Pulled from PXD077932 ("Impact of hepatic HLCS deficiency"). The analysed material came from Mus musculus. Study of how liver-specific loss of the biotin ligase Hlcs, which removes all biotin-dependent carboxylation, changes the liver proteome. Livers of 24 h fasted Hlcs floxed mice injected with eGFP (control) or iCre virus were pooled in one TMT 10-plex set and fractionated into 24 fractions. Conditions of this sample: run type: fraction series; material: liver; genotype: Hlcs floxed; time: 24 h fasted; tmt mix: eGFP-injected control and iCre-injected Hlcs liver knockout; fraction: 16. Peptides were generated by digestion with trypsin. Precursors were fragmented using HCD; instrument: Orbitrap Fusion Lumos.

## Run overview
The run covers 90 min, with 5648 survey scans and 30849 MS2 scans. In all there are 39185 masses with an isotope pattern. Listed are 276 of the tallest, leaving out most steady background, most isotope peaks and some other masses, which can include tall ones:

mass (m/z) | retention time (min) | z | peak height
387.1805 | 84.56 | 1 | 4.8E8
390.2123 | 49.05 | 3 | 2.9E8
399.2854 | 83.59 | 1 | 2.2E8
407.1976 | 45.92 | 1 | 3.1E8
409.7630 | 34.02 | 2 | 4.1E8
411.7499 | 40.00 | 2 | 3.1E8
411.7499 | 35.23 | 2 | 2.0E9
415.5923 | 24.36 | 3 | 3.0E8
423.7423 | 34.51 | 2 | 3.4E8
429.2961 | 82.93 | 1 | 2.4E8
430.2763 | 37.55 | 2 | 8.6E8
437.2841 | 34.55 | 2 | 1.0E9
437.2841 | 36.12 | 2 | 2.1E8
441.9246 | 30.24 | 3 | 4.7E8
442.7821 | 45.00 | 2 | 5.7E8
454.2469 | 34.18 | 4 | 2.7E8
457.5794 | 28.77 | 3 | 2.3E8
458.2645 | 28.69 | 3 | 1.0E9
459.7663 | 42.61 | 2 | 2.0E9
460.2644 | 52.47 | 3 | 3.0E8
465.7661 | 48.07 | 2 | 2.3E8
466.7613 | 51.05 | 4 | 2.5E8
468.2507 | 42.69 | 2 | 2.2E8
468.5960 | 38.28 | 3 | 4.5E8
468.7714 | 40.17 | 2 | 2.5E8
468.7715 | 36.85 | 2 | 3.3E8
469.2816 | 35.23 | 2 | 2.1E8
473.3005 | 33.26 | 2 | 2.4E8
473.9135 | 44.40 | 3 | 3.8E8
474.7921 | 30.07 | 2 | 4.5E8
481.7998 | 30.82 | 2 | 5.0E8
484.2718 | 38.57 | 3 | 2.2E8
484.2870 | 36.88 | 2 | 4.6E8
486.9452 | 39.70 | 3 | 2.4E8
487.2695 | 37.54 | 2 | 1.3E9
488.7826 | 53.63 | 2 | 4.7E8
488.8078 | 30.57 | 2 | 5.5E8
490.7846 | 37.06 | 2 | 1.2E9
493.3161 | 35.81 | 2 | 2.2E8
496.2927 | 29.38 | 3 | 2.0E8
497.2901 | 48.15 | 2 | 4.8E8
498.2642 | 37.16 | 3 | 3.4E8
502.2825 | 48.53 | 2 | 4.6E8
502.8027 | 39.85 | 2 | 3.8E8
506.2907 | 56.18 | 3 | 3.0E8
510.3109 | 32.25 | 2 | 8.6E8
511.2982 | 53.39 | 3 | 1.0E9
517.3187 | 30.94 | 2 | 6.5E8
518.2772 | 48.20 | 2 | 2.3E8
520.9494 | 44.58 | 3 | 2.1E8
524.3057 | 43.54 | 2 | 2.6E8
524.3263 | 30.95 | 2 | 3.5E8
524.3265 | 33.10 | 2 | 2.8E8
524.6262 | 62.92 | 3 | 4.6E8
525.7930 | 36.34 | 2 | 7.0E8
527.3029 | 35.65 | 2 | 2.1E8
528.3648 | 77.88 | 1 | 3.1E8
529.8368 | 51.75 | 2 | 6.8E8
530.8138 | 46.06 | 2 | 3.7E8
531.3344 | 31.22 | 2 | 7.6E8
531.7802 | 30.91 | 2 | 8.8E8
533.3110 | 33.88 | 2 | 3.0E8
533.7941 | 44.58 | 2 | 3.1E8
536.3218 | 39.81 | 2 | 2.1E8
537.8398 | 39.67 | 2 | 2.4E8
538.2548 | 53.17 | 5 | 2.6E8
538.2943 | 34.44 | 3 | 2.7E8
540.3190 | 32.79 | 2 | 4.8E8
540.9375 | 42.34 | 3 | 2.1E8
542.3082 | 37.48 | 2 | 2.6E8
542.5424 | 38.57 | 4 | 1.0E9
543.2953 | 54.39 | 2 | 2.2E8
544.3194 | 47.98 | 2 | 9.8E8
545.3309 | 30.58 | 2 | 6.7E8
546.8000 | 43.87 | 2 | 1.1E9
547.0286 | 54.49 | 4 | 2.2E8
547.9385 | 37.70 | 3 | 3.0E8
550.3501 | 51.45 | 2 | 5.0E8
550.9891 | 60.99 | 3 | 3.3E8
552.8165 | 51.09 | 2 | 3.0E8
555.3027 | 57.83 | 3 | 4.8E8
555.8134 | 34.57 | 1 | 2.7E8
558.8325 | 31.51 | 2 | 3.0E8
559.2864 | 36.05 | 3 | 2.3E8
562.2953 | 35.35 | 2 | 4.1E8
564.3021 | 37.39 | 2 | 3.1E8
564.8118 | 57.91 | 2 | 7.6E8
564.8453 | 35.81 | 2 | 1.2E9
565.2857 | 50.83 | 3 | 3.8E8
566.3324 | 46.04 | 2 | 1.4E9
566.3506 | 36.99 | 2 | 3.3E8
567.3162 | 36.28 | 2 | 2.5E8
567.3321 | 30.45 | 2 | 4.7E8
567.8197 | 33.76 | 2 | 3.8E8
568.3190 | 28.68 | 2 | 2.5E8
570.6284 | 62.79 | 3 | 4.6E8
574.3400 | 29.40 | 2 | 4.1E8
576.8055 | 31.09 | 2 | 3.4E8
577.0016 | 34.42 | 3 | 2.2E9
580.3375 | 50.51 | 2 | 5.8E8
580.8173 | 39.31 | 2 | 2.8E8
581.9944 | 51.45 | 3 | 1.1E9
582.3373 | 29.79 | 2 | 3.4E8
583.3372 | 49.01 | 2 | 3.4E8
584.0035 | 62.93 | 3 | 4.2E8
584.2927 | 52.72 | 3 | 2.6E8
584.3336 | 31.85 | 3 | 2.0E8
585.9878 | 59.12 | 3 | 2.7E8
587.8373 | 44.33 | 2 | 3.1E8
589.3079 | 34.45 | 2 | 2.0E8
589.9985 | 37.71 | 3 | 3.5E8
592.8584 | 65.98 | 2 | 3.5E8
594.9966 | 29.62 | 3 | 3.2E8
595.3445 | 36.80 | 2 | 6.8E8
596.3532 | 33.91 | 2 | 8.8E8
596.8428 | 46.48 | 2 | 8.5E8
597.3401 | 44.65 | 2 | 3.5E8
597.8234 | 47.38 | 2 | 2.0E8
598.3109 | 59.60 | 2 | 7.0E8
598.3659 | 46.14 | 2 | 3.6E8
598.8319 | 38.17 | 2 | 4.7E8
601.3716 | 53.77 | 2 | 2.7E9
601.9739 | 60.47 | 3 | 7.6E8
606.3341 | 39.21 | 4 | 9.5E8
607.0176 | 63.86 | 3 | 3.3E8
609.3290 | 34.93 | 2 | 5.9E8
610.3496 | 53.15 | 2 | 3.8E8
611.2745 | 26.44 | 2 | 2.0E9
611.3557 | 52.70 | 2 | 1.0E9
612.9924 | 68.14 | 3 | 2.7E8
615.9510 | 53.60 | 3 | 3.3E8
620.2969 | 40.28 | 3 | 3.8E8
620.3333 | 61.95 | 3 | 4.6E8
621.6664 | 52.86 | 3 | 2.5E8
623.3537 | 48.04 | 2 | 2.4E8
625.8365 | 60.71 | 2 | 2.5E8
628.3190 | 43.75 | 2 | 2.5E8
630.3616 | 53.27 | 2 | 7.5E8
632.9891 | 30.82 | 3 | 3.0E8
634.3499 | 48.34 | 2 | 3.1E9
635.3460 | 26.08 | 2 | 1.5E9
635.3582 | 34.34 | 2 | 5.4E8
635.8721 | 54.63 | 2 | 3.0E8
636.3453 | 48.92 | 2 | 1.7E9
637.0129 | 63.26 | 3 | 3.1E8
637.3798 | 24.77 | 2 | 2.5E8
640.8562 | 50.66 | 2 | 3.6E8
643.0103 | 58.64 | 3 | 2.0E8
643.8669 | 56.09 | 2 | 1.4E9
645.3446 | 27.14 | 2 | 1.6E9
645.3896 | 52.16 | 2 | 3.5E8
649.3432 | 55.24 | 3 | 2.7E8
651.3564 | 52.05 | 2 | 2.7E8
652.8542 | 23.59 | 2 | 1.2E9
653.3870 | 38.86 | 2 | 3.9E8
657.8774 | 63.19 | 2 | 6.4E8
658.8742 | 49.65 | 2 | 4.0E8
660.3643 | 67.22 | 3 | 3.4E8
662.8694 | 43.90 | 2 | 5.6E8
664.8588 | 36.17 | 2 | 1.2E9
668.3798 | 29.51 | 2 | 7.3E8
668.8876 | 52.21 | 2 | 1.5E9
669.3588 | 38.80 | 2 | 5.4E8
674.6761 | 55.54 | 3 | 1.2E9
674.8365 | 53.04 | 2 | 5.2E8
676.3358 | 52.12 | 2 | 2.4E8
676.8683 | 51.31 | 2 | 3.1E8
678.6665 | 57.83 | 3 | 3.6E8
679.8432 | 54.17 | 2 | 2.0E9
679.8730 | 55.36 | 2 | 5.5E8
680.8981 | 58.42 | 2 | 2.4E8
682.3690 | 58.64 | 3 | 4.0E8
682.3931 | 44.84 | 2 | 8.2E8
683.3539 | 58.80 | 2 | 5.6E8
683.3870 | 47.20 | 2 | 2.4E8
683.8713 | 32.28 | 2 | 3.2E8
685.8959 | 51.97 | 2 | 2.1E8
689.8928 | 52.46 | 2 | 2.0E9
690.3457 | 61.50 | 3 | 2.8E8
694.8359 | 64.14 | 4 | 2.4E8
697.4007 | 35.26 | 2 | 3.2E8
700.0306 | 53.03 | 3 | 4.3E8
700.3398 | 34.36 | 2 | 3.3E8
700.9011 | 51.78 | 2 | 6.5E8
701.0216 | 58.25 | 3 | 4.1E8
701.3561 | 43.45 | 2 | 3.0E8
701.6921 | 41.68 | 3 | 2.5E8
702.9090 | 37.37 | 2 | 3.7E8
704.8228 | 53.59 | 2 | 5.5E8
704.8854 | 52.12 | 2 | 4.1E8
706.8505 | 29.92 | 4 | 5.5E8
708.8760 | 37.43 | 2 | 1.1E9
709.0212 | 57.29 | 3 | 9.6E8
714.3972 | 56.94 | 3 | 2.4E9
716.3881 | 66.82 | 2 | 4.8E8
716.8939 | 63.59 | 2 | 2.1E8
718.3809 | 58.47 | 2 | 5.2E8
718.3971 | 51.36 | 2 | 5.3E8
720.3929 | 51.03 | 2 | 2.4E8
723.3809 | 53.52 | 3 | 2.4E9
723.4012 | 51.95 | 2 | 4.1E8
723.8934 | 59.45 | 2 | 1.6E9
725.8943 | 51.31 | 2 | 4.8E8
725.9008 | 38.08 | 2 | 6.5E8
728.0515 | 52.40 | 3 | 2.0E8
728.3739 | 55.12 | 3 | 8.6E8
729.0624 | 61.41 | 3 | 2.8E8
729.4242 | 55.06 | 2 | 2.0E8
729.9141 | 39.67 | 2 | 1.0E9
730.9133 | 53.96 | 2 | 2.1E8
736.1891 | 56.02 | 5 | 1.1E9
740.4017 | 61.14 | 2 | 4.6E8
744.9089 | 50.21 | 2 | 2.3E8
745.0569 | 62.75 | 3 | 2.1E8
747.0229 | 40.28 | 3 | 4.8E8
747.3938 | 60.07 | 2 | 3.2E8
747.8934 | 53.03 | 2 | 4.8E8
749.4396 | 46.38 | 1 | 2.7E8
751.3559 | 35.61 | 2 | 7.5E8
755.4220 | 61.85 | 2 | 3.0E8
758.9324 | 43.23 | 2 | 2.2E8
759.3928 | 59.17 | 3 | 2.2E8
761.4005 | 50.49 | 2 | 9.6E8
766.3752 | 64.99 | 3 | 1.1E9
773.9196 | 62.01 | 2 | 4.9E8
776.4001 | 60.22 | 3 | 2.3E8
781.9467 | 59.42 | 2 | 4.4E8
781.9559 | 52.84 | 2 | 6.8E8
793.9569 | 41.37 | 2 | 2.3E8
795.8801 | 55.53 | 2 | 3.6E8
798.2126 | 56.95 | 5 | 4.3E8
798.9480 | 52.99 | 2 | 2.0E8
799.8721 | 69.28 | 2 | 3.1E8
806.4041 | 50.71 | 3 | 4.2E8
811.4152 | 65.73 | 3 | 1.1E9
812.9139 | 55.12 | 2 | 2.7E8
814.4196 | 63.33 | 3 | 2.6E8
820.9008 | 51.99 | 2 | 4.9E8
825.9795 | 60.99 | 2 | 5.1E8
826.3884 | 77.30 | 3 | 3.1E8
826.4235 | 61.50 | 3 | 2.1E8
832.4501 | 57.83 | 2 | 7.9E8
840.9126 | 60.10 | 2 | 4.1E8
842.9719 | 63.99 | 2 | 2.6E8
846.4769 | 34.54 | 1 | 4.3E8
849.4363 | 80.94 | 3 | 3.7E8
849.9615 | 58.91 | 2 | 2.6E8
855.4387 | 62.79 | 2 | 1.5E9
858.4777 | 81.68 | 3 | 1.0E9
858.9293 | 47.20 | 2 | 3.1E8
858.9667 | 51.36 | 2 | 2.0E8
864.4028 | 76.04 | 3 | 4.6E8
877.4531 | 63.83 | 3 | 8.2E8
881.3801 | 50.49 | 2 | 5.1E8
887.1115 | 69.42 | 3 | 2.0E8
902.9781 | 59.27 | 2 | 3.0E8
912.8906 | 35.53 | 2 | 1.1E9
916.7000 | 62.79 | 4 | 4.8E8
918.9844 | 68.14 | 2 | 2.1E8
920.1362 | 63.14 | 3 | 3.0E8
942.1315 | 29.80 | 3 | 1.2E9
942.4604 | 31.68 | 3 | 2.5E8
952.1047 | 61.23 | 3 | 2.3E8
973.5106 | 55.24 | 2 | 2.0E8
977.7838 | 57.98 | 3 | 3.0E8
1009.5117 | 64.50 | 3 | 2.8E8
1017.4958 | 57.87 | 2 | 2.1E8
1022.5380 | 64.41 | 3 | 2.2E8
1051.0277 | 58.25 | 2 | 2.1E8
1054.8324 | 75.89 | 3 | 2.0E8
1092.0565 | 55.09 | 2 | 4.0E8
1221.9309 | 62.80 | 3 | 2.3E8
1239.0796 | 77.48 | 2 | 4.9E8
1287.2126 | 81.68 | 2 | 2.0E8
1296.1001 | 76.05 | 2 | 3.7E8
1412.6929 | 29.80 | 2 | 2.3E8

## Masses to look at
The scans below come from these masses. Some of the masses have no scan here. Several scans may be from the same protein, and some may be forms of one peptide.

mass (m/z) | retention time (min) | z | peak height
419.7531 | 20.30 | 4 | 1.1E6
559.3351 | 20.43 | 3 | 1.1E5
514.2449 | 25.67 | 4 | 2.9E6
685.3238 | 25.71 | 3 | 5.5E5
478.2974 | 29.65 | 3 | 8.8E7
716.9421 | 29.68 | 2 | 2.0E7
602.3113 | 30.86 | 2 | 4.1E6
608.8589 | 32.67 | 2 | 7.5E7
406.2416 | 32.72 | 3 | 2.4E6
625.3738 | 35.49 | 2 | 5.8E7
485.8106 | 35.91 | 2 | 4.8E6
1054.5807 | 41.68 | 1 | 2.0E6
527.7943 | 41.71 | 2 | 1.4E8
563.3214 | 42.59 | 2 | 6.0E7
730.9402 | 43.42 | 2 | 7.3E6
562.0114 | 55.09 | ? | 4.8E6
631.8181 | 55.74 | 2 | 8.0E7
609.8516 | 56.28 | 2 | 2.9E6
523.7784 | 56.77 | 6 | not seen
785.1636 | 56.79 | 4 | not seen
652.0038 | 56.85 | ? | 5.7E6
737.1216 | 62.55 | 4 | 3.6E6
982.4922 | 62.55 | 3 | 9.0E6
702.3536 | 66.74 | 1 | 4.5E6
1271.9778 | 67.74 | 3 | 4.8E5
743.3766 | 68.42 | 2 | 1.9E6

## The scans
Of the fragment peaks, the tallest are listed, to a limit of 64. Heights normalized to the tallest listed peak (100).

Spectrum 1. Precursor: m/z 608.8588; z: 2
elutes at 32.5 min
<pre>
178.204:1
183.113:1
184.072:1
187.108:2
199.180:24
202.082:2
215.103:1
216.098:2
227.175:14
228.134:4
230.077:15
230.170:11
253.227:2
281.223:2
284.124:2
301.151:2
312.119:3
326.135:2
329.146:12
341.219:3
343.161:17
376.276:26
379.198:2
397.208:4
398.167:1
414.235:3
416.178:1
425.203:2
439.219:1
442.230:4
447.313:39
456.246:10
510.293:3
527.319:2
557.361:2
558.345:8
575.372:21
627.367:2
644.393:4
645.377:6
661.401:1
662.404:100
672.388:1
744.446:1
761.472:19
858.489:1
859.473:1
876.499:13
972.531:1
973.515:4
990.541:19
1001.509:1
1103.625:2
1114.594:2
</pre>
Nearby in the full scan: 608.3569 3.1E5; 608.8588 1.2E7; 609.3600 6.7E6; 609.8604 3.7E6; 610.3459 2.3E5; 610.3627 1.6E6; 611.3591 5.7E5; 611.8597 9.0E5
Best hit: ILNDVSQAK(tmt)
P(correct): 99%
Peak identities:
376.276 → y(1)
447.313 → y(2)
575.372 → y(3)
662.404 → y(4)
761.472 → y(5)
876.499 → y(6)
990.541 → y(7)
1103.625 → y(8)
227.175 → b(2)
341.219 → b(3)
456.246 → b(4)
557.361 → y(3)-H2O
558.345 → y(3)-NH3
644.393 → y(4)-H2O
645.377 → y(4)-NH3
744.446 → y(5)-NH3
858.489 → y(6)-H2O
859.473 → y(6)-NH3
972.531 → y(7)-H2O
973.515 → y(7)-NH3
439.219 → b(4)-NH3
199.180 → a(2)
187.108 → int(VS)
202.082 → int(ND-CO)
215.103 → int(DV)
216.098 → int(SQ)
228.134 → int(LN)
230.077 → int(ND)
329.146 → int(NDV)
343.161 → int(LND)
416.178 → int(NDVS)
442.230 → int(LNDV)
230.170 → whole tag

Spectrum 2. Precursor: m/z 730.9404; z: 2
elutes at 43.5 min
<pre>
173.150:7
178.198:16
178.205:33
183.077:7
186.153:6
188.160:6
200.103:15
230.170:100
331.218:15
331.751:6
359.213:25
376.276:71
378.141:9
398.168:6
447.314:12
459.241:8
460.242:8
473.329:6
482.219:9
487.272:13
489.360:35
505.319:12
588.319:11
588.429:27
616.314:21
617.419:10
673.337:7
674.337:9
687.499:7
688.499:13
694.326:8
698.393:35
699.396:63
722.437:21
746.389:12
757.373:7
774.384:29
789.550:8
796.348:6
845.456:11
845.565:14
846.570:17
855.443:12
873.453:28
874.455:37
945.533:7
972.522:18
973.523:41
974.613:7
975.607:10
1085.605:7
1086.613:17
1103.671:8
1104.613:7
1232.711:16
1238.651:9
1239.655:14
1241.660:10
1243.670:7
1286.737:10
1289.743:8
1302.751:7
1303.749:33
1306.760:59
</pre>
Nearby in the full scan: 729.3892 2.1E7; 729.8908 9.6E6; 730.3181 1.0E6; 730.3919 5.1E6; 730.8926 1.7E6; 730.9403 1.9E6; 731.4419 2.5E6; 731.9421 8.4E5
Best hit: (tmt)-EQEGTVVLK(tmt)
P(correct): 99%
Peak identities:
376.276 → y(1)
489.360 → y(2)
588.429 → y(3)
687.499 → y(4)
845.565 → y(6)
974.613 → y(7)
359.213 → b(1)
487.272 → b(2)
616.314 → b(3)
673.337 → b(4)
774.384 → b(5)
873.453 → b(6)
972.522 → b(7)
1085.605 → b(8)
855.443 → b(6)-H2O
331.218 → a(1)
588.319 → a(3)
746.389 → a(5)
845.456 → a(6)
230.170 → whole tag

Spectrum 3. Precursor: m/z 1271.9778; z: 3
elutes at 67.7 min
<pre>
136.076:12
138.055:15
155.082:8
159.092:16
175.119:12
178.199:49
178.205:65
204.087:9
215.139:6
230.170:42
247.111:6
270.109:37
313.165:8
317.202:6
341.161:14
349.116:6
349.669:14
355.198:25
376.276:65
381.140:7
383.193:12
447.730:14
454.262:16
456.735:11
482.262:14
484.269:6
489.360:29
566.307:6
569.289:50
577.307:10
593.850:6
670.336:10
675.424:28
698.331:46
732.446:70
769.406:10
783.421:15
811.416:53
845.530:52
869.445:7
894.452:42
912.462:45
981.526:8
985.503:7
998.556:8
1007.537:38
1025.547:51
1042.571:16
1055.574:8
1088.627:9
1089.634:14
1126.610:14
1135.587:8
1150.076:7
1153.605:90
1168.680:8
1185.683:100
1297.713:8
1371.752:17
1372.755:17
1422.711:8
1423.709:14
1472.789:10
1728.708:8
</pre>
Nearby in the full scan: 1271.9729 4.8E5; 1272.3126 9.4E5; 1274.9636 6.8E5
Best hit: (tmt)-SHDEITIQPGDIVM(ox)VDESQTGEPGWLGGELK(tmt) at M+2
P(correct): 90%
Alternatives: (tmt)-SHDEITIQP(ox)GDIVMVDESQTGEPGWLGGELK(tmt) at M+2 5%
Same sequence; the site is what is uncertain.
Peak identities for the first candidate:
376.276 → y(1)
489.360 → y(2)
675.424 → y(4)
732.446 → y(5)
845.530 → y(6)
1088.627 → y(8)
1185.683 → y(9)
1371.752 → y(11)
1472.789 → y(12)
317.202 → b(1)
454.262 → b(2)
569.289 → b(3)
698.331 → b(4)
349.669 → b(4)++
811.416 → b(5)
912.462 → b(6)
456.735 → b(6)++
1025.547 → b(7)
1153.605 → b(8)
577.307 → b(8)++
1422.711 → b(11)
894.452 → b(6)-H2O
447.730 → b(6)-H2O++
1007.537 → b(7)-H2O
1135.587 → b(8)-H2O
670.336 → a(4)
783.421 → a(5)
155.082 → int(PG)
215.139 → int(IT)
247.111 → int(VM(ox))
270.109 → int(PGD)
341.161 → int(PGW)
383.193 → int(PGDI)
482.262 → int(PGDIV)
159.092 → Imm-W
230.170 → whole tag
1089.634 → y(8) iso1
1372.755 → y(11) iso1
1423.709 → b(11) iso1

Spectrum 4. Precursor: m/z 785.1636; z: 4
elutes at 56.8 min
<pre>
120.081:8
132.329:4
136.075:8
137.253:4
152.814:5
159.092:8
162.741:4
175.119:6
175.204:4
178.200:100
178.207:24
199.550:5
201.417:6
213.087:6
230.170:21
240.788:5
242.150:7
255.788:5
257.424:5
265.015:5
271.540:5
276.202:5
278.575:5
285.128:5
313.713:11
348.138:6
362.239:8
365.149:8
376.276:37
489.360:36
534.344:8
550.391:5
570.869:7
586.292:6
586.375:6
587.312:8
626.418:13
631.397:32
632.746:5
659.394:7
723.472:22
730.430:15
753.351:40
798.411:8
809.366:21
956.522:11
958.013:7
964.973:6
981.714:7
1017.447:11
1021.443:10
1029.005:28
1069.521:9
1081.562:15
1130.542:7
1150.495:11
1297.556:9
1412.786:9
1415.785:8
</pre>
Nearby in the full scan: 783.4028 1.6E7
Best hit: IQEETHHLVEAIREEGGQPFNPHLK(tmt)
P(correct): 90%
Peak identities:
376.276 → y(1)
489.360 → y(2)
626.418 → y(3)
313.713 → y(3)++
723.472 → y(4)
362.239 → y(4)++
242.150 → b(2)
964.973 → b(17)++
1029.005 → b(18)++
120.081 → Imm-F
230.170 → whole tag

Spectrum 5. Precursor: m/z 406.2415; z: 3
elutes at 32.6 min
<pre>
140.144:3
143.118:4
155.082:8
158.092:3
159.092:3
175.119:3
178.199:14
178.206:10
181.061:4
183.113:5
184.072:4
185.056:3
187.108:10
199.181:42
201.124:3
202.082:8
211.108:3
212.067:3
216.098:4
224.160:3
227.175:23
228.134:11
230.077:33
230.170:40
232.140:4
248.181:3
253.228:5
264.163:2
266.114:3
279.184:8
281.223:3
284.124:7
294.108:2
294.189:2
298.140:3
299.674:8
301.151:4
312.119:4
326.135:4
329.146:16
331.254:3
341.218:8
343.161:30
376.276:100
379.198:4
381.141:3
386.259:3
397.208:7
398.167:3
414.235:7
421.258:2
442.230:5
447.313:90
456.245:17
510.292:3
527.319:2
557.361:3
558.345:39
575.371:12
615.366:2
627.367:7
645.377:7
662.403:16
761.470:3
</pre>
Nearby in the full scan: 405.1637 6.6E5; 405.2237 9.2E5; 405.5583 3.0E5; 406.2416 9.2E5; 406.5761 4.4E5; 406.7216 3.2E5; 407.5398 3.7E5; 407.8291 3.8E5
Same neutral mass as scan 1, in a different charge state and at about the same time. Recurring here: scan 1's b(2), b(3), b(4), y(1), y(2), y(3), y(4) and y(5).
Best hit: ILNDVSQAK(tmt)
P(correct): 99%
Peak identities:
376.276 → y(1)
447.313 → y(2)
224.160 → y(2)++
575.371 → y(3)
662.403 → y(4)
761.470 → y(5)
227.175 → b(2)
341.218 → b(3)
456.245 → b(4)
557.361 → y(3)-H2O
558.345 → y(3)-NH3
645.377 → y(4)-NH3
199.181 → a(2)
187.108 → int(VS)
202.082 → int(ND-CO)
216.098 → int(SQ)
228.134 → int(LN)
230.077 → int(ND)
329.146 → int(NDV)
343.161 → int(LND)
442.230 → int(LNDV)
230.170 → whole tag

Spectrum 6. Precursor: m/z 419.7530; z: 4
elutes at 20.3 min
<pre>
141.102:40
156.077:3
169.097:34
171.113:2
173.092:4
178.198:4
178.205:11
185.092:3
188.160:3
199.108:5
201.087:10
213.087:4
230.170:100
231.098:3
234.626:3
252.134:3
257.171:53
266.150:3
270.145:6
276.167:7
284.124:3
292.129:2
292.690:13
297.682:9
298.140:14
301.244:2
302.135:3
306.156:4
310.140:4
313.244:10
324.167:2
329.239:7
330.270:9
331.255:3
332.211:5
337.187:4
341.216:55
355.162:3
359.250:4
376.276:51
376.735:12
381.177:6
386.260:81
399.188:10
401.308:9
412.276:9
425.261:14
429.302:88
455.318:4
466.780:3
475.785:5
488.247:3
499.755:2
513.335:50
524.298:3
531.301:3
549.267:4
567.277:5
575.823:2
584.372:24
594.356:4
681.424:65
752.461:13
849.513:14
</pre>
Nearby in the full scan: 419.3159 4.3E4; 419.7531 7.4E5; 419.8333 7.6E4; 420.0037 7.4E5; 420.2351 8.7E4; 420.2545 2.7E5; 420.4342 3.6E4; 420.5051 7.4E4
Best hit: AK(tmt)PAETPAPAHK(tmt)
P(correct): 99%
Peak identities:
376.276 → y(1)
513.335 → y(2)
257.171 → y(2)++
584.372 → y(3)
292.690 → y(3)++
681.424 → y(4)
341.216 → y(4)++
752.461 → y(5)
376.735 → y(5)++
849.513 → y(6)
425.261 → y(6)++
475.785 → y(7)++
575.823 → y(9)++
429.302 → b(2)
359.250 → y(1)-NH3
466.780 → y(7)-H2O++
531.301 → y(8)-H2O++
412.276 → b(2)-NH3
401.308 → a(2)
141.102 → int(PA-CO)
169.097 → int(PA)
171.113 → int(TP-CO)
173.092 → int(AE-CO)
199.108 → int(TP)
201.087 → int(AE)
213.087 → int(ET-H2O)
231.098 → int(ET)
252.134 → int(TPA-H2O)
266.150 → int(PAP)
270.145 → int(TPA)
284.124 → int(AET-H2O)
298.140 → int(PAE)
302.135 → int(AET)
306.156 → int(PAH)
337.187 → int(PAPA)
399.188 → int(PAET)
455.318 → int(K(tmt)P)
567.277 → int(PAETPA)
230.170 → whole tag

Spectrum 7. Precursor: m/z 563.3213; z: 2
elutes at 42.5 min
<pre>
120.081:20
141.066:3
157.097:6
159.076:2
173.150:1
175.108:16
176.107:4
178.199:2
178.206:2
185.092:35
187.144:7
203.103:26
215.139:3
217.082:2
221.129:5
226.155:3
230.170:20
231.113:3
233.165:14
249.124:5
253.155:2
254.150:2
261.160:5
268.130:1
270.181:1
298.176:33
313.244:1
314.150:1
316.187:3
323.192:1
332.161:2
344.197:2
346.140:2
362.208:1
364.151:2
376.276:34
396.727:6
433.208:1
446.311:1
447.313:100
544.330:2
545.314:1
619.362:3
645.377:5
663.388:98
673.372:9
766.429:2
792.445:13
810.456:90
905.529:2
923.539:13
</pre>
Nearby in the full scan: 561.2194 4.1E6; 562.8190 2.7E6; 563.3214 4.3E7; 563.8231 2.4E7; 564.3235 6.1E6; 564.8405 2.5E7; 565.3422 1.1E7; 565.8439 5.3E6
Best hit: TTIFTDAK(tmt)
P(correct): 99%
Peak identities:
376.276 → y(1)
447.313 → y(2)
663.388 → y(4)
810.456 → y(5)
923.539 → y(6)
203.103 → b(2)
316.187 → b(3)
544.330 → y(3)-H2O
545.314 → y(3)-NH3
645.377 → y(4)-H2O
323.192 → y(4)-H2O++
792.445 → y(5)-H2O
396.727 → y(5)-H2O++
905.529 → y(6)-H2O
185.092 → b(2)-H2O
298.176 → b(3)-H2O
175.108 → a(2)
187.144 → int(TI-CO)
215.139 → int(TI)
217.082 → int(TD)
221.129 → int(FT-CO)
231.113 → int(FT-H2O)
233.165 → int(IF-CO)
249.124 → int(FT)
261.160 → int(IF)
344.197 → int(TIF-H2O)
346.140 → int(FTD-H2O)
362.208 → int(TIF)
364.151 → int(FTD)
120.081 → Imm-F
230.170 → whole tag

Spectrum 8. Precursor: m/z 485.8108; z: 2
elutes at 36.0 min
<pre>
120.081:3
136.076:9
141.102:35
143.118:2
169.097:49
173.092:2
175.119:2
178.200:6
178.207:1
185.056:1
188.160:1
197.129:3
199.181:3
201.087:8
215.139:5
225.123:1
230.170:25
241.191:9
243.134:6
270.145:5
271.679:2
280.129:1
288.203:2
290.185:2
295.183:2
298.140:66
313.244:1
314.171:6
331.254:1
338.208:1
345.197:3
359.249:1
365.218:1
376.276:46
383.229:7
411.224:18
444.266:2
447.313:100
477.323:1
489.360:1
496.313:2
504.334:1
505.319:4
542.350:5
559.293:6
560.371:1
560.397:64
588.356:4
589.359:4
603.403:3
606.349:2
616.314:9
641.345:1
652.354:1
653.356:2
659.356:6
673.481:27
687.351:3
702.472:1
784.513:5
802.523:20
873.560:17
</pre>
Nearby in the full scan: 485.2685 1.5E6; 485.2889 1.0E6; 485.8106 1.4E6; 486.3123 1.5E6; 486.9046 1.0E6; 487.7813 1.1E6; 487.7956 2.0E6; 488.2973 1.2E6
Best hit: APELLAK(tmt)
P(correct): 95%
Peak identities:
376.276 → y(1)
447.313 → y(2)
560.397 → y(3)
673.481 → y(4)
802.523 → y(5)
169.097 → b(2)
298.140 → b(3)
411.224 → b(4)
359.249 → y(1)-NH3
784.513 → y(5)-H2O
280.129 → b(3)-H2O
141.102 → a(2)
270.145 → a(3)
383.229 → a(4)
215.139 → int(EL-CO)
225.123 → int(EL-H2O)
243.134 → int(EL)
230.170 → whole tag

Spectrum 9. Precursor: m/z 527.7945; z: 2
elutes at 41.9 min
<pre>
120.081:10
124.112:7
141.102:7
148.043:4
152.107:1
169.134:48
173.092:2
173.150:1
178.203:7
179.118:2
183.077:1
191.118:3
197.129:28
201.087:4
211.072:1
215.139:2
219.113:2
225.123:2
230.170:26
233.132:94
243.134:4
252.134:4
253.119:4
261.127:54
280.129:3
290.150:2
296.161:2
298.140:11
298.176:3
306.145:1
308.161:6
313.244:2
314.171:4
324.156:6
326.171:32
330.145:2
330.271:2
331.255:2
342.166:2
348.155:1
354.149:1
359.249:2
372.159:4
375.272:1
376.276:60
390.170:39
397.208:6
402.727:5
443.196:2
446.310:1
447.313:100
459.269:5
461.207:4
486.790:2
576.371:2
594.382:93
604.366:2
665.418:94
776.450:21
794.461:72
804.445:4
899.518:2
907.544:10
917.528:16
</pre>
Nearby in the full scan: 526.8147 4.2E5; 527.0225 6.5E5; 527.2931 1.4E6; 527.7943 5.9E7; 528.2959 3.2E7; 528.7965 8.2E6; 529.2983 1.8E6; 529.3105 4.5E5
Best hit: M(ox)LEAFAK(tmt)
P(correct): 99%
Peak identities:
376.276 → y(1)
447.313 → y(2)
594.382 → y(3)
665.418 → y(4)
794.461 → y(5)
907.544 → y(6)
261.127 → b(2)
390.170 → b(3)
461.207 → b(4)
359.249 → y(1)-NH3
576.371 → y(3)-H2O
776.450 → y(5)-H2O
197.129 → b(2)-CH4SO
326.171 → b(3)-CH4SO
372.159 → b(3)-H2O
397.208 → b(4)-CH4SO
443.196 → b(4)-H2O
233.132 → a(2)
173.092 → int(EA-CO)
183.077 → int(EA-H2O)
191.118 → int(AF-CO)
201.087 → int(EA)
215.139 → int(LE-CO)
219.113 → int(AF)
225.123 → int(LE-H2O)
243.134 → int(LE)
290.150 → int(AFA)
296.161 → int(LEA-H2O)
314.171 → int(LEA)
330.145 → int(EAF-H2O)
348.155 → int(EAF)
120.081 → Imm-F
230.170 → whole tag

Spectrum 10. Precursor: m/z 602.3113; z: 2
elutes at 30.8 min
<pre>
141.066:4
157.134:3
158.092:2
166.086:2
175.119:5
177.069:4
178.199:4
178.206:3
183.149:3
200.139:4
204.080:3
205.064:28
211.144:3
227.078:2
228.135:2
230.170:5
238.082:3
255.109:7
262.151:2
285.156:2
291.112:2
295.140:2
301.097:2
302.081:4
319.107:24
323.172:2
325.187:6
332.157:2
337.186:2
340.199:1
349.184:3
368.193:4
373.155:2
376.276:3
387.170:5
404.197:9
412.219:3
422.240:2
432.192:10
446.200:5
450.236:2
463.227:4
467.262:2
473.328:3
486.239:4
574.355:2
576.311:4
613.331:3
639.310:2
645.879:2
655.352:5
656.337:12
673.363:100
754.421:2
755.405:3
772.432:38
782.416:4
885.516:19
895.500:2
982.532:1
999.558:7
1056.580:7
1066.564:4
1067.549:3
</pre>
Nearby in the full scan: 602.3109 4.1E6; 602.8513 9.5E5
Best hit: M(ox)GNIVPLNSSR
P(correct): 99%
Peak identities:
175.119 → y(1)
262.151 → y(2)
349.184 → y(3)
463.227 → y(4)
576.311 → y(5)
673.363 → y(6)
337.186 → y(6)++
772.432 → y(7)
885.516 → y(8)
999.558 → y(9)
1056.580 → y(10)
205.064 → b(2)
319.107 → b(3)
432.192 → b(4)
158.092 → y(1)-NH3
332.157 → y(3)-NH3
446.200 → y(4)-NH3
655.352 → y(6)-H2O
656.337 → y(6)-NH3
754.421 → y(7)-H2O
755.405 → y(7)-NH3
982.532 → y(9)-NH3
141.066 → b(2)-CH4SO
255.109 → b(3)-CH4SO
301.097 → b(3)-H2O
302.081 → b(3)-NH3
368.193 → b(4)-CH4SO
467.262 → b(5)-CH4SO
177.069 → a(2)
291.112 → a(3)
404.197 → a(4)
183.149 → int(PL-CO)
200.139 → int(NI-CO)
211.144 → int(PL)
228.135 → int(NI)
285.156 → int(GNI)
325.187 → int(PLN)
412.219 → int(PLNS)

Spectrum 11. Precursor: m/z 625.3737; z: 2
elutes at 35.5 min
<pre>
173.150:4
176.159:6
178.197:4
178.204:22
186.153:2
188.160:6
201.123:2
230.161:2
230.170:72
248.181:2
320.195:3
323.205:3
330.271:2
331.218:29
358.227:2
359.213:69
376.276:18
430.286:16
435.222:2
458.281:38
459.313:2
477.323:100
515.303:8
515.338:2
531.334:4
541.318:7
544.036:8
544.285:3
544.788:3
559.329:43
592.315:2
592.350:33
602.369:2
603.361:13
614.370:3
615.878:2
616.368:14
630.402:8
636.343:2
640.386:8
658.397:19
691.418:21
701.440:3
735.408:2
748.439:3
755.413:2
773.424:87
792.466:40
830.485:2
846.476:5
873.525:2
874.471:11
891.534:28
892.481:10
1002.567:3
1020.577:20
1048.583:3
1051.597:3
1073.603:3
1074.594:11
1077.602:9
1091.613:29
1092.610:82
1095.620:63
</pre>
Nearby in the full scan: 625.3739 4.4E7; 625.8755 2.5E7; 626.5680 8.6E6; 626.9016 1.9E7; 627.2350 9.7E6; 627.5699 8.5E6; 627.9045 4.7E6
Best hit: (tmt)-EVTVDTK(tmt)
P(correct): 99%
Peak identities:
376.276 → y(1)
477.323 → y(2)
592.350 → y(3)
691.418 → y(4)
792.466 → y(5)
891.534 → y(6)
359.213 → b(1)
458.281 → b(2)
559.329 → b(3)
658.397 → b(4)
773.424 → b(5)
874.471 → b(6)
459.313 → y(2)-H2O
873.525 → y(6)-H2O
541.318 → b(3)-H2O
640.386 → b(4)-H2O
755.413 → b(5)-H2O
331.218 → a(1)
430.286 → a(2)
531.334 → a(3)
630.402 → a(4)
846.476 → a(6)
616.368 → precursor-H2O++
201.123 → int(VT)
230.170 → whole tag

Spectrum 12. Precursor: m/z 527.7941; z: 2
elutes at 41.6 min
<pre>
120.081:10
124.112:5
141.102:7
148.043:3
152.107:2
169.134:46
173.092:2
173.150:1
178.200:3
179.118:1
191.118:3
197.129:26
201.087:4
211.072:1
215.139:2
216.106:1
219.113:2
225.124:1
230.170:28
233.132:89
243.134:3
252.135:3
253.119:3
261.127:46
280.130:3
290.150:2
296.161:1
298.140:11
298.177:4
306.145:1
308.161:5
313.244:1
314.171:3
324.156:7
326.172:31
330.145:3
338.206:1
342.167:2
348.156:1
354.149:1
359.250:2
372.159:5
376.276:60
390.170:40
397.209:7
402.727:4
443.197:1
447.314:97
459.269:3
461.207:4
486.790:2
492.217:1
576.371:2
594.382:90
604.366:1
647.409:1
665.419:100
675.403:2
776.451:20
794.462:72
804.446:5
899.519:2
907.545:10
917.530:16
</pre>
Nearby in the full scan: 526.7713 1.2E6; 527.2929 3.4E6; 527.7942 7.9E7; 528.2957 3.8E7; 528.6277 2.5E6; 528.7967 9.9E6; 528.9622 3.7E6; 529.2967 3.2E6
The same precursor as scan 9 and at about the same time. The peaks in common include that scan's b(3), b(4), y(1), y(2), y(3), y(4), y(5) and y(6).
Best hit: M(ox)LEAFAK(tmt)
P(correct): 99%
Peak identities:
376.276 → y(1)
447.314 → y(2)
594.382 → y(3)
665.419 → y(4)
794.462 → y(5)
907.545 → y(6)
261.127 → b(2)
390.170 → b(3)
461.207 → b(4)
359.250 → y(1)-NH3
576.371 → y(3)-H2O
647.409 → y(4)-H2O
776.451 → y(5)-H2O
197.129 → b(2)-CH4SO
326.172 → b(3)-CH4SO
372.159 → b(3)-H2O
397.209 → b(4)-CH4SO
443.197 → b(4)-H2O
233.132 → a(2)
173.092 → int(EA-CO)
191.118 → int(AF-CO)
201.087 → int(EA)
215.139 → int(LE-CO)
219.113 → int(AF)
225.124 → int(LE-H2O)
243.134 → int(LE)
290.150 → int(AFA)
296.161 → int(LEA-H2O)
314.171 → int(LEA)
330.145 → int(EAF-H2O)
348.156 → int(EAF)
120.081 → Imm-F
230.170 → whole tag

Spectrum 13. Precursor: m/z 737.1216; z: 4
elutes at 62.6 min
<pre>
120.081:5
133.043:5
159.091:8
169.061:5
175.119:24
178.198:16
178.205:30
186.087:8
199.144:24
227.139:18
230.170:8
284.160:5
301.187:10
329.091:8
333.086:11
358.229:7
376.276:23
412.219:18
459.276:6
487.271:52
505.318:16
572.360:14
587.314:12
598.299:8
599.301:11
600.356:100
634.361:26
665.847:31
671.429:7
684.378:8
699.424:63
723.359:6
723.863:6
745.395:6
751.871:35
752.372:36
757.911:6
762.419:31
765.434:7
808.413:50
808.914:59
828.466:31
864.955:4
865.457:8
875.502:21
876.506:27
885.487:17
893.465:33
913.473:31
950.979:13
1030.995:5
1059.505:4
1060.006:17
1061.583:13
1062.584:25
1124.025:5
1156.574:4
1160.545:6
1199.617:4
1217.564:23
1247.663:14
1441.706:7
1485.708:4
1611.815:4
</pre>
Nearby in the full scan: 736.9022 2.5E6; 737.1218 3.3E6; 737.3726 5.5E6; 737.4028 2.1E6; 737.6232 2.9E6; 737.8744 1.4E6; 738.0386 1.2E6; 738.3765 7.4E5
Best hit: (tmt)-GAELVEGC(cam)DGILGDNFRPTQPLSDR
P(correct): 99%
Peak identities:
175.119 → y(1)
587.314 → y(5)
913.473 → y(8)
665.847 → y(11)++
723.359 → y(12)++
751.871 → y(13)++
808.413 → y(14)++
864.955 → y(15)++
893.465 → y(16)++
950.979 → y(17)++
1030.995 → y(18)++
1059.505 → y(19)++
1124.025 → y(20)++
358.229 → b(2)
487.271 → b(3)
600.356 → b(4)
699.424 → b(5)
828.466 → b(6)
885.487 → b(7)
1160.545 → b(9)
1217.564 → b(10)
1199.617 → y(10)-NH3
1485.708 → y(13)-NH3
459.276 → a(3)
572.360 → a(4)
671.429 → a(5)
333.086 → int(GC(cam)D)
120.081 → Imm-F
133.043 → Imm-C(cam)
230.170 → whole tag
723.863 → y(12)++ iso1
752.372 → y(13)++ iso1
808.914 → y(14)++ iso1
865.457 → y(15)++ iso1

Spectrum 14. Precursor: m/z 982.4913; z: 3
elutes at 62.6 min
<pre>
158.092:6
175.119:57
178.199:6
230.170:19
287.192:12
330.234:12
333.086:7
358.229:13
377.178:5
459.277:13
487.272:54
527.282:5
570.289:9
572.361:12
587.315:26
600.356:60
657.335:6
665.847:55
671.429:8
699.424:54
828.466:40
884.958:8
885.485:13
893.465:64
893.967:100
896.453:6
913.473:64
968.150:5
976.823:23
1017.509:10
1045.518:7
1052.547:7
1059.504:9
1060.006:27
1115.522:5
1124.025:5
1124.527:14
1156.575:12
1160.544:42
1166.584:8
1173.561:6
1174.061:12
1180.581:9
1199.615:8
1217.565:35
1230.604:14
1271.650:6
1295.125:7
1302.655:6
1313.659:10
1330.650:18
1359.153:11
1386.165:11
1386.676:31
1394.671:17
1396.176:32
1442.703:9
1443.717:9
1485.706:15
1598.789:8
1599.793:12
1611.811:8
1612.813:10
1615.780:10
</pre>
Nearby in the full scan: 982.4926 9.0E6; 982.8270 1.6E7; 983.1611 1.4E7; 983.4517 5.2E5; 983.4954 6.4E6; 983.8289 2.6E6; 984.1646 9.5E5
Same neutral mass as scan 13, at another charge and at about the same time. Recurring here: that scan's b(10), y(1), y(5), y(8), y(11)++, y(16)++, y(19)++ and y(20)++.
Best hit: (tmt)-GAELVEGC(cam)DGILGDNFRPTQPLSDR
P(correct): 99%
Peak identities:
175.119 → y(1)
377.178 → y(3)
587.315 → y(5)
913.473 → y(8)
665.847 → y(11)++
893.465 → y(16)++
1059.504 → y(19)++
1124.025 → y(20)++
1173.561 → y(21)++
287.192 → b(1)
358.229 → b(2)
487.272 → b(3)
600.356 → b(4)
699.424 → b(5)
828.466 → b(6)
885.485 → b(7)
1045.518 → b(8)
1160.544 → b(9)
1217.565 → b(10)
1330.650 → b(11)
1615.780 → b(14)
158.092 → y(1)-NH3
570.289 → y(5)-NH3
896.453 → y(8)-NH3
1052.547 → y(9)-NH3
1199.615 → y(10)-NH3
1313.659 → y(11)-NH3
657.335 → y(11)-NH3++
1485.706 → y(13)-NH3
1598.789 → y(14)-NH3
884.958 → y(16)-NH3++
1115.522 → y(20)-NH3++
330.234 → a(2)
459.277 → a(3)
572.361 → a(4)
671.429 → a(5)
1302.655 → a(11)
976.823 → precursor-NH3+++
333.086 → int(GC(cam)D)
230.170 → whole tag
893.967 → y(16)++ iso1
1124.527 → y(20)++ iso1
1174.061 → y(21)++ iso1
1599.793 → y(14)-NH3 iso1

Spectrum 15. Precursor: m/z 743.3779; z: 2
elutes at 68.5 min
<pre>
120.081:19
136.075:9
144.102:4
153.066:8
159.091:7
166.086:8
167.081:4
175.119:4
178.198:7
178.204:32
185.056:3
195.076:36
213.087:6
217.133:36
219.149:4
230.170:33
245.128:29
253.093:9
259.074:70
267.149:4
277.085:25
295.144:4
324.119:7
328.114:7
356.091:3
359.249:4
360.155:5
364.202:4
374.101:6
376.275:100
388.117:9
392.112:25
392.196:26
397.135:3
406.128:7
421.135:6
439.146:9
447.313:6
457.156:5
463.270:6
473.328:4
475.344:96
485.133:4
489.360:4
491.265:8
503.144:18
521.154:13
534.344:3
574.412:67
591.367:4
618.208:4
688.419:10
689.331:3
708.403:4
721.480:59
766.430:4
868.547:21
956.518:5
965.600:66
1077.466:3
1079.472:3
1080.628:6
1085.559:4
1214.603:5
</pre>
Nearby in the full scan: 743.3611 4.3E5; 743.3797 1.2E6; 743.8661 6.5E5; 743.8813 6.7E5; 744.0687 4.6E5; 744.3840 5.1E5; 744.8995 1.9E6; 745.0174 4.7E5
Best hit: (ac)-SM(ox)EDPFFVVK(tmt)
P(correct): 99%
Peak identities:
376.275 → y(1)
475.344 → y(2)
574.412 → y(3)
721.480 → y(4)
868.547 → y(5)
965.600 → y(6)
1080.628 → y(7)
277.085 → b(2)
406.128 → b(3)
521.154 → b(4)
618.208 → b(5)
359.249 → y(1)-NH3
213.087 → b(2)-CH4SO
259.074 → b(2)-H2O
388.117 → b(3)-H2O
457.156 → b(4)-CH4SO
503.144 → b(4)-H2O
217.133 → int(PF-CO)
245.128 → int(PF)
267.149 → int(FF-CO)
295.144 → int(FF)
360.155 → int(DPF)
374.101 → int(M(ox)ED-H2O)
392.112 → int(M(ox)ED)
392.196 → int(PFF)
491.265 → int(PFFV)
120.081 → Imm-F
230.170 → whole tag

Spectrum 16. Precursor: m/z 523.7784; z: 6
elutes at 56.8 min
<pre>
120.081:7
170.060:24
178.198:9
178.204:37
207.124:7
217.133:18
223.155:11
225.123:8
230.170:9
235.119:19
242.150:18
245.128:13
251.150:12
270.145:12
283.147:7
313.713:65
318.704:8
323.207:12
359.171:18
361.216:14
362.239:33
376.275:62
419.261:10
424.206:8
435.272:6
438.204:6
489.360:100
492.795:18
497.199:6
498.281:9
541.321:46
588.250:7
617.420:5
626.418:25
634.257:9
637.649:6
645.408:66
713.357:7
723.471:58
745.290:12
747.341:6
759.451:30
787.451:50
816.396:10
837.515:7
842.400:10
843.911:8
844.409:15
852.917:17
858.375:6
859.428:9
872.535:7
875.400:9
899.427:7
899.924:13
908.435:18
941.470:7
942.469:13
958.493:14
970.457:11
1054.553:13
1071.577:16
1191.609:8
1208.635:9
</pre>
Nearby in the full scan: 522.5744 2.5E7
Same neutral mass as scan 4, at another charge and at about the same time. The peaks in common include scan 4's b(2), y(1), y(2), y(3), y(3)++, y(4) and y(4)++.
Best hit: IQEETHHLVEAIREEGGQPFNPHLK(tmt)
P(correct): 90%
Peak identities:
376.275 → y(1)
489.360 → y(2)
626.418 → y(3)
313.713 → y(3)++
723.471 → y(4)
362.239 → y(4)++
837.515 → y(5)
419.261 → y(5)++
492.795 → y(6)++
541.321 → y(7)++
361.216 → y(7)+++
242.150 → b(2)
875.400 → b(7)
438.204 → b(7)++
225.123 → b(2)-NH3
858.375 → b(7)-NH3
207.124 → int(PH-CO)
217.133 → int(PF-CO)
223.155 → int(HL-CO)
235.119 → int(PH)
245.128 → int(PF)
251.150 → int(HL)
359.171 → int(PFN)
497.199 → int(EETH)
120.081 → Imm-F
230.170 → whole tag

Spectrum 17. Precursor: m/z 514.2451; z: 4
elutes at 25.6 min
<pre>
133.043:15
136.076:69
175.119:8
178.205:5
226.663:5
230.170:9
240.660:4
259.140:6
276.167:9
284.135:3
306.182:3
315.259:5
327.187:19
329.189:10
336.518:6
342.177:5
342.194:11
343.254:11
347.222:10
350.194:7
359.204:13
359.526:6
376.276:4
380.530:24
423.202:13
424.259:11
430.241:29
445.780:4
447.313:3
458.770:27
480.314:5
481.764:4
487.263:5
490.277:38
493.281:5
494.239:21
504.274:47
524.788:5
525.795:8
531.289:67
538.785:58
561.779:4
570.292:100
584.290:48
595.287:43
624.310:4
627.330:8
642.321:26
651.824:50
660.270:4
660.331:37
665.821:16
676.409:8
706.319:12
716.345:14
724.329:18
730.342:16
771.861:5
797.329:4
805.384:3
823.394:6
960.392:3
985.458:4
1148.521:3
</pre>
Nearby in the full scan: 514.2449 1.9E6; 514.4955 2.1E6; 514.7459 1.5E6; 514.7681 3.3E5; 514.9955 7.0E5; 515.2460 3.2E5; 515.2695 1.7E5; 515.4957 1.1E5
Best hit: (tmt)-LHGRPGC(cam)C(cam)YETAM(ox)TR
P(correct): 99%
Peak identities:
175.119 → y(1)
276.167 → y(2)
423.202 → y(3)
494.239 → y(4)
595.287 → y(5)
724.329 → y(6)
343.254 → b(1)
480.314 → b(2)
240.660 → b(2)++
347.222 → b(4)++
424.259 → b(6)++
504.274 → b(7)++
336.518 → b(7)+++
584.290 → b(8)++
665.821 → b(9)++
730.342 → b(10)++
259.140 → y(2)-NH3
359.204 → y(3)-CH4SO
430.241 → y(4)-CH4SO
531.289 → y(5)-CH4SO
660.331 → y(6)-CH4SO
706.319 → y(6)-H2O
823.394 → y(7)-CH4SO
676.409 → b(4)-NH3
771.861 → b(11)-H2O++
315.259 → a(1)
133.043 → Imm-C(cam)
136.076 → Imm-Y
230.170 → whole tag

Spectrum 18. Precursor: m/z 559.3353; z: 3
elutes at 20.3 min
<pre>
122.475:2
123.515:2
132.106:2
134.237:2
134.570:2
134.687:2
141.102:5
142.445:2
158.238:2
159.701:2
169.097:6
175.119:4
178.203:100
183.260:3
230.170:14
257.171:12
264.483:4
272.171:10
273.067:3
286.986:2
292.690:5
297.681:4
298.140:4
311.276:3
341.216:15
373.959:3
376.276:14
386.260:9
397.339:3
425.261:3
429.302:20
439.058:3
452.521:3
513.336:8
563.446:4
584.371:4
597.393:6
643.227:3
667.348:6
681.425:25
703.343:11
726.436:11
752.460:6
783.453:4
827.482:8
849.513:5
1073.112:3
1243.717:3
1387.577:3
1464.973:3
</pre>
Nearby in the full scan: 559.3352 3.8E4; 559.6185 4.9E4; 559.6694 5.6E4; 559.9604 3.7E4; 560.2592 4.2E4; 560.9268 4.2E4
The same neutral mass as scan 6, at another charge and at about the same time. Recurring here: scan 6's y(2)++, y(3), y(3)++, y(4), y(4)++, y(5), y(6) and y(6)++.
Best hit: AK(tmt)PAETPAPAHK(tmt)
P(correct): 99%
Peak identities:
376.276 → y(1)
513.336 → y(2)
257.171 → y(2)++
584.371 → y(3)
292.690 → y(3)++
681.425 → y(4)
341.216 → y(4)++
752.460 → y(5)
849.513 → y(6)
425.261 → y(6)++
429.302 → b(2)
597.393 → b(4)
726.436 → b(5)
827.482 → b(6)
298.140 → int(PAE)
230.170 → whole tag

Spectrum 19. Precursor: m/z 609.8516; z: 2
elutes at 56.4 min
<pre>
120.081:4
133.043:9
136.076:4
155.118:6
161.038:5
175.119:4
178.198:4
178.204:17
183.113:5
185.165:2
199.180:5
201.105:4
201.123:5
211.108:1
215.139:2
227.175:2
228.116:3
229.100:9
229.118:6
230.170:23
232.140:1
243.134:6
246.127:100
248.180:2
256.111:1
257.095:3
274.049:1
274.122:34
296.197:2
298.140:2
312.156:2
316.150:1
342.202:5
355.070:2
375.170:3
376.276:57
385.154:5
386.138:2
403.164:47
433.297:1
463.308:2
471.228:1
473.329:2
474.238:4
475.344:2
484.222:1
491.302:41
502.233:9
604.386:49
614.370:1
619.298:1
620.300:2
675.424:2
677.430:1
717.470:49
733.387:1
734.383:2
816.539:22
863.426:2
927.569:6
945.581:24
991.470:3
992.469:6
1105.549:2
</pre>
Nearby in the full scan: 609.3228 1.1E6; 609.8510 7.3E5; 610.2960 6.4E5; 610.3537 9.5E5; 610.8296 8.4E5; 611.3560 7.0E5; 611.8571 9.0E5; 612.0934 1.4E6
Best hit: C(cam)IEVLIDK(tmt)
P(correct): 99%
Peak identities:
376.276 → y(1)
491.302 → y(2)
604.386 → y(3)
717.470 → y(4)
816.539 → y(5)
945.581 → y(6)
274.122 → b(2)
403.164 → b(3)
502.233 → b(4)
927.569 → y(6)-H2O
256.111 → b(2)-H2O
385.154 → b(3)-H2O
484.222 → b(4)-H2O
133.043 → a(1)
246.127 → a(2)
375.170 → a(3)
474.238 → a(4)
199.180 → int(LI-CO)
201.123 → int(EV-CO)
211.108 → int(EV-H2O)
215.139 → int(IE-CO)
227.175 → int(LI)
229.118 → int(EV)
243.134 → int(IE)
342.202 → int(IEV)
230.170 → whole tag

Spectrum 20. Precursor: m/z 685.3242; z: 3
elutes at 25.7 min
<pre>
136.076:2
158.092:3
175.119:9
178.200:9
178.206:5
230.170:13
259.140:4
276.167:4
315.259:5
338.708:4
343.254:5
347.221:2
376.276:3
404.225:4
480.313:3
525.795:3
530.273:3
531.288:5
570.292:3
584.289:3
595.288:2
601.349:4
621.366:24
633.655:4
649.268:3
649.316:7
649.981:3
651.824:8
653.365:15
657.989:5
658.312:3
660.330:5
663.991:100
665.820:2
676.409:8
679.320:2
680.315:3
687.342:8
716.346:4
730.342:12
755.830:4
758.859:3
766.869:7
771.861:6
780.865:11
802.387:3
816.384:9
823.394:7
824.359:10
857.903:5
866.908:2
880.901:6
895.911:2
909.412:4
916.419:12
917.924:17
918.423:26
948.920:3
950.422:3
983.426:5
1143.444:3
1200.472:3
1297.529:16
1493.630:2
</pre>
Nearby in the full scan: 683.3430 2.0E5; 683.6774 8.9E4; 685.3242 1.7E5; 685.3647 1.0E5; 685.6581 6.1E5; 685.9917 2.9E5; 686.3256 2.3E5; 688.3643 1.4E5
Same neutral mass as scan 17, at another charge and at about the same time. Recurring here: scan 17's b(2), b(4)++, b(8)++, b(9)++, b(10)++, y(1), y(2) and y(5).
Best hit: (tmt)-LHGRPGC(cam)C(cam)YETAM(ox)TR
P(correct): 99%
Peak identities:
175.119 → y(1)
276.167 → y(2)
595.288 → y(5)
343.254 → b(1)
480.313 → b(2)
347.221 → b(4)++
584.289 → b(8)++
665.820 → b(9)++
730.342 → b(10)++
780.865 → b(11)++
816.384 → b(12)++
158.092 → y(1)-NH3
259.140 → y(2)-NH3
531.288 → y(5)-CH4SO
660.330 → y(6)-CH4SO
823.394 → y(7)-CH4SO
983.426 → y(8)-CH4SO
1200.472 → y(10)-CH4SO
1297.529 → y(11)-CH4SO
676.409 → b(4)-NH3
338.708 → b(4)-NH3++
771.861 → b(11)-H2O++
880.901 → b(13)-H2O++
315.259 → a(1)
663.991 → precursor-CH4SO+++
679.320 → precursor-H2O+++
136.076 → Imm-Y
230.170 → whole tag

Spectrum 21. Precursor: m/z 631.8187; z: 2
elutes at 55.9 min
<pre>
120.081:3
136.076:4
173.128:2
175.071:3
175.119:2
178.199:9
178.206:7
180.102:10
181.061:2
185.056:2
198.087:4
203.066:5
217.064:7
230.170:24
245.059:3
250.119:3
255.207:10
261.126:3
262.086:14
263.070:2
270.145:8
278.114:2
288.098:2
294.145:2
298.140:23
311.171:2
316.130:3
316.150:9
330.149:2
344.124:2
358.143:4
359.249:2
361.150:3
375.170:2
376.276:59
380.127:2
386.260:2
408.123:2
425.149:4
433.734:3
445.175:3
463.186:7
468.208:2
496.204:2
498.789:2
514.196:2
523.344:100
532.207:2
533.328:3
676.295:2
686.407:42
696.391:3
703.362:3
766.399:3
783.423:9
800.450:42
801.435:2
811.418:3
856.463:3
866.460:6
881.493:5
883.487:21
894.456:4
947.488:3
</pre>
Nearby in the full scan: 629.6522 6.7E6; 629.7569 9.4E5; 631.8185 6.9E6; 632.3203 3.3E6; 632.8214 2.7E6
Best hit: DSIM(ox)NYFK(tmt)
P(correct): 99%
Peak identities:
376.276 → y(1)
523.344 → y(2)
686.407 → y(3)
800.450 → y(4)
947.488 → y(5)
203.066 → b(2)
316.150 → b(3)
463.186 → b(4)
359.249 → y(1)-NH3
783.423 → y(4)-NH3
883.487 → y(5)-CH4SO
185.056 → b(2)-H2O
298.140 → b(3)-H2O
445.175 → b(4)-H2O
676.295 → b(6)-CH4SO
175.071 → a(2)
250.119 → int(NY-CO)
261.126 → int(IM(ox))
262.086 → int(M(ox)N)
278.114 → int(NY)
375.170 → int(IM(ox)N)
425.149 → int(M(ox)NY)
120.081 → Imm-F
136.076 → Imm-Y
230.170 → whole tag

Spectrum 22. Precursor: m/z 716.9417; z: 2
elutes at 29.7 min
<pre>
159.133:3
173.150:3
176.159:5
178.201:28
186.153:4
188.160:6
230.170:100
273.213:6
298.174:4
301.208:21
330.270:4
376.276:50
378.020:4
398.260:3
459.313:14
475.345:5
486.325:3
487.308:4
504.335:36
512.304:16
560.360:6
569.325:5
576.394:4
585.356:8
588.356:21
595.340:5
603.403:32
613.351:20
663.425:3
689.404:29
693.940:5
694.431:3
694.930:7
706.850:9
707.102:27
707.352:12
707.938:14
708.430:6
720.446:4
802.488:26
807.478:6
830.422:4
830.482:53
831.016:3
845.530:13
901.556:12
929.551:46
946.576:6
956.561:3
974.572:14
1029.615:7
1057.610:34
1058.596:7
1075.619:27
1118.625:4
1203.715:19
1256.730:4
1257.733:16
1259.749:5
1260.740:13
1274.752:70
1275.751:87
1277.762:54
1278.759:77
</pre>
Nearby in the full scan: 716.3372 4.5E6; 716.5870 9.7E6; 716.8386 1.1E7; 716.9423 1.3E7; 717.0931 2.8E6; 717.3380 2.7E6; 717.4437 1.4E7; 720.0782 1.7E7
Best hit: K(tmt)TEEIVQK(tmt)
P(correct): 80%
Peak identities:
376.276 → y(1)
504.335 → y(2)
603.403 → y(3)
845.530 → y(5)
974.572 → y(6)
1075.619 → y(7)
459.313 → b(2)
588.356 → b(3)
830.482 → b(5)
929.551 → b(6)
1057.610 → b(7)
486.325 → y(2)-H2O
487.308 → y(2)-NH3
956.561 → y(6)-H2O
1058.596 → y(7)-NH3
330.270 → a(1)
560.360 → a(3)
802.488 → a(5)
901.556 → a(6)
1029.615 → a(7)
707.938 → precursor-H2O++
708.430 → precursor-NH3++
230.170 → whole tag

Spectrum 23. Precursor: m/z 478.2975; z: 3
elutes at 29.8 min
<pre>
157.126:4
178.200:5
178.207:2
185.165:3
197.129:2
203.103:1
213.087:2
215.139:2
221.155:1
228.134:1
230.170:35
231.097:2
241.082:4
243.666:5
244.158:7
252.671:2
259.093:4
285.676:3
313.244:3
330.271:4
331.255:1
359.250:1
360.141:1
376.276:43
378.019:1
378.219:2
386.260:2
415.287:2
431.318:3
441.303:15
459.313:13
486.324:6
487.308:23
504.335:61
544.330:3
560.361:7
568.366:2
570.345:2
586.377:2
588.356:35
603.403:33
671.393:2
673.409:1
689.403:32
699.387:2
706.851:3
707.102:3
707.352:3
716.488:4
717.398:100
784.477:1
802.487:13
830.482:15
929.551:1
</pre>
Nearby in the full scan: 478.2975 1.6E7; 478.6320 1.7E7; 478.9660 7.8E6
Best hit: K(tmt)TEEIVQK(tmt)
P(correct): 95%
Peak identities:
376.276 → y(1)
504.335 → y(2)
252.671 → y(2)++
603.403 → y(3)
716.488 → y(4)
459.313 → b(2)
588.356 → b(3)
717.398 → b(4)
830.482 → b(5)
929.551 → b(6)
359.250 → y(1)-NH3
486.324 → y(2)-H2O
487.308 → y(2)-NH3
244.158 → y(2)-NH3++
586.377 → y(3)-NH3
441.303 → b(2)-H2O
221.155 → b(2)-H2O++
570.345 → b(3)-H2O
285.676 → b(3)-H2O++
699.387 → b(4)-H2O
330.271 → a(1)
431.318 → a(2)
560.361 → a(3)
689.403 → a(4)
802.487 → a(5)
203.103 → int(TE-CO)
213.087 → int(TE-H2O)
228.134 → int(VQ)
231.097 → int(TE)
241.082 → int(EE-H2O)
259.093 → int(EE)
360.141 → int(TEE)
230.170 → whole tag

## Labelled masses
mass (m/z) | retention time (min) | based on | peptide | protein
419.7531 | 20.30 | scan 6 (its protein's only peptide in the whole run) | AK(tmt)PAETPAPAHK(tmt) | Dlst (rests on one peptide)
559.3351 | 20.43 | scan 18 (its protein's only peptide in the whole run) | AK(tmt)PAETPAPAHK(tmt) | Dlst (rests on one peptide)
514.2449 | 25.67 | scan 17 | (tmt)-LHGRPGC(cam)C(cam)YETAM(ox)TR | Crot
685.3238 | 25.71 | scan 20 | (tmt)-LHGRPGC(cam)C(cam)YETAM(ox)TR | Crot
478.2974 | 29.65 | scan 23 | K(tmt)TEEIVQK(tmt) | Crot
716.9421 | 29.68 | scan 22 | K(tmt)TEEIVQK(tmt) (uncertain) | Crot, if the peptide is right
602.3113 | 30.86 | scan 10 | M(ox)GNIVPLNSSR | Cyp2j5
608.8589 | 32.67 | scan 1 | ILNDVSQAK(tmt) | Crot
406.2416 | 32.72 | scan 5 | ILNDVSQAK(tmt) | Crot
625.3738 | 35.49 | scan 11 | (tmt)-EVTVDTK(tmt) | Cyp2j5
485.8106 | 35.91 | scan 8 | APELLAK(tmt) | Cul2
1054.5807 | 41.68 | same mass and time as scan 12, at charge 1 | M(ox)LEAFAK(tmt) | Crot
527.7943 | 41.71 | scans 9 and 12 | M(ox)LEAFAK(tmt) | Crot
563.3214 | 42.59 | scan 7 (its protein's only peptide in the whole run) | TTIFTDAK(tmt) | Elob (rests on one peptide)
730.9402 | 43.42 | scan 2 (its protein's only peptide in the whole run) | (tmt)-EQEGTVVLK(tmt) | Itsn1 (rests on one peptide)
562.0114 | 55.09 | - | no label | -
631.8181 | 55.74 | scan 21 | DSIM(ox)NYFK(tmt) | Crot
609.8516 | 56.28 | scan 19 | C(cam)IEVLIDK(tmt) | Cul2
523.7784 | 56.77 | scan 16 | IQEETHHLVEAIREEGGQPFNPHLK(tmt) | Cyp2j5
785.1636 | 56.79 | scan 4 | IQEETHHLVEAIREEGGQPFNPHLK(tmt) | Cyp2j5
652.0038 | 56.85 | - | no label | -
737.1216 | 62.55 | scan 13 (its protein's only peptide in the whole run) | (tmt)-GAELVEGC(cam)DGILGDNFRPTQPLSDR | Ca8 (rests on one peptide)
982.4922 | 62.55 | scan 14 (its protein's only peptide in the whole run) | (tmt)-GAELVEGC(cam)DGILGDNFRPTQPLSDR | Ca8 (rests on one peptide)
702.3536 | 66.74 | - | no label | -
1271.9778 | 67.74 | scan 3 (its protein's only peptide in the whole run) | (tmt)-SHDEITIQPGDIVM(ox)VDESQTGEPGWLGGELK(tmt) at M+2 (site uncertain) | Itsn1 (rests on one peptide)
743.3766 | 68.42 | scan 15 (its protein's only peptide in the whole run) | (ac)-SM(ox)EDPFFVVK(tmt) | Stx6 (rests on one peptide)

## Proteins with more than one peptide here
- Scans 1, 5, 9, 12, 17, 20, 21 and 23: 5 peptides of Peroxisomal carnitine O-octanoyltransferase (Crot, Q9DC50). These scans cover residues 50-57, 174-181, 376-384, 431-445 and 483-489 of its 612 residues. Scan 22 may belong here too.
- Scans 2 and 3: 2 peptides of Intersectin-1 (Itsn1, Q9Z0R4). These scans cover residues 463-471 and 753-783 of its 1714 residues.
- Scans 4, 10, 11 and 16: 3 peptides of Cytochrome P450 2J5 (Cyp2j5, O54749). These scans cover residues 159-183 and 371-388 of its 501 residues.
- Scans 8 and 19: 2 peptides of Cullin-2 (Cul2, Q9D4H8). These scans cover residues 387-393 and 721-728 of its 745 residues.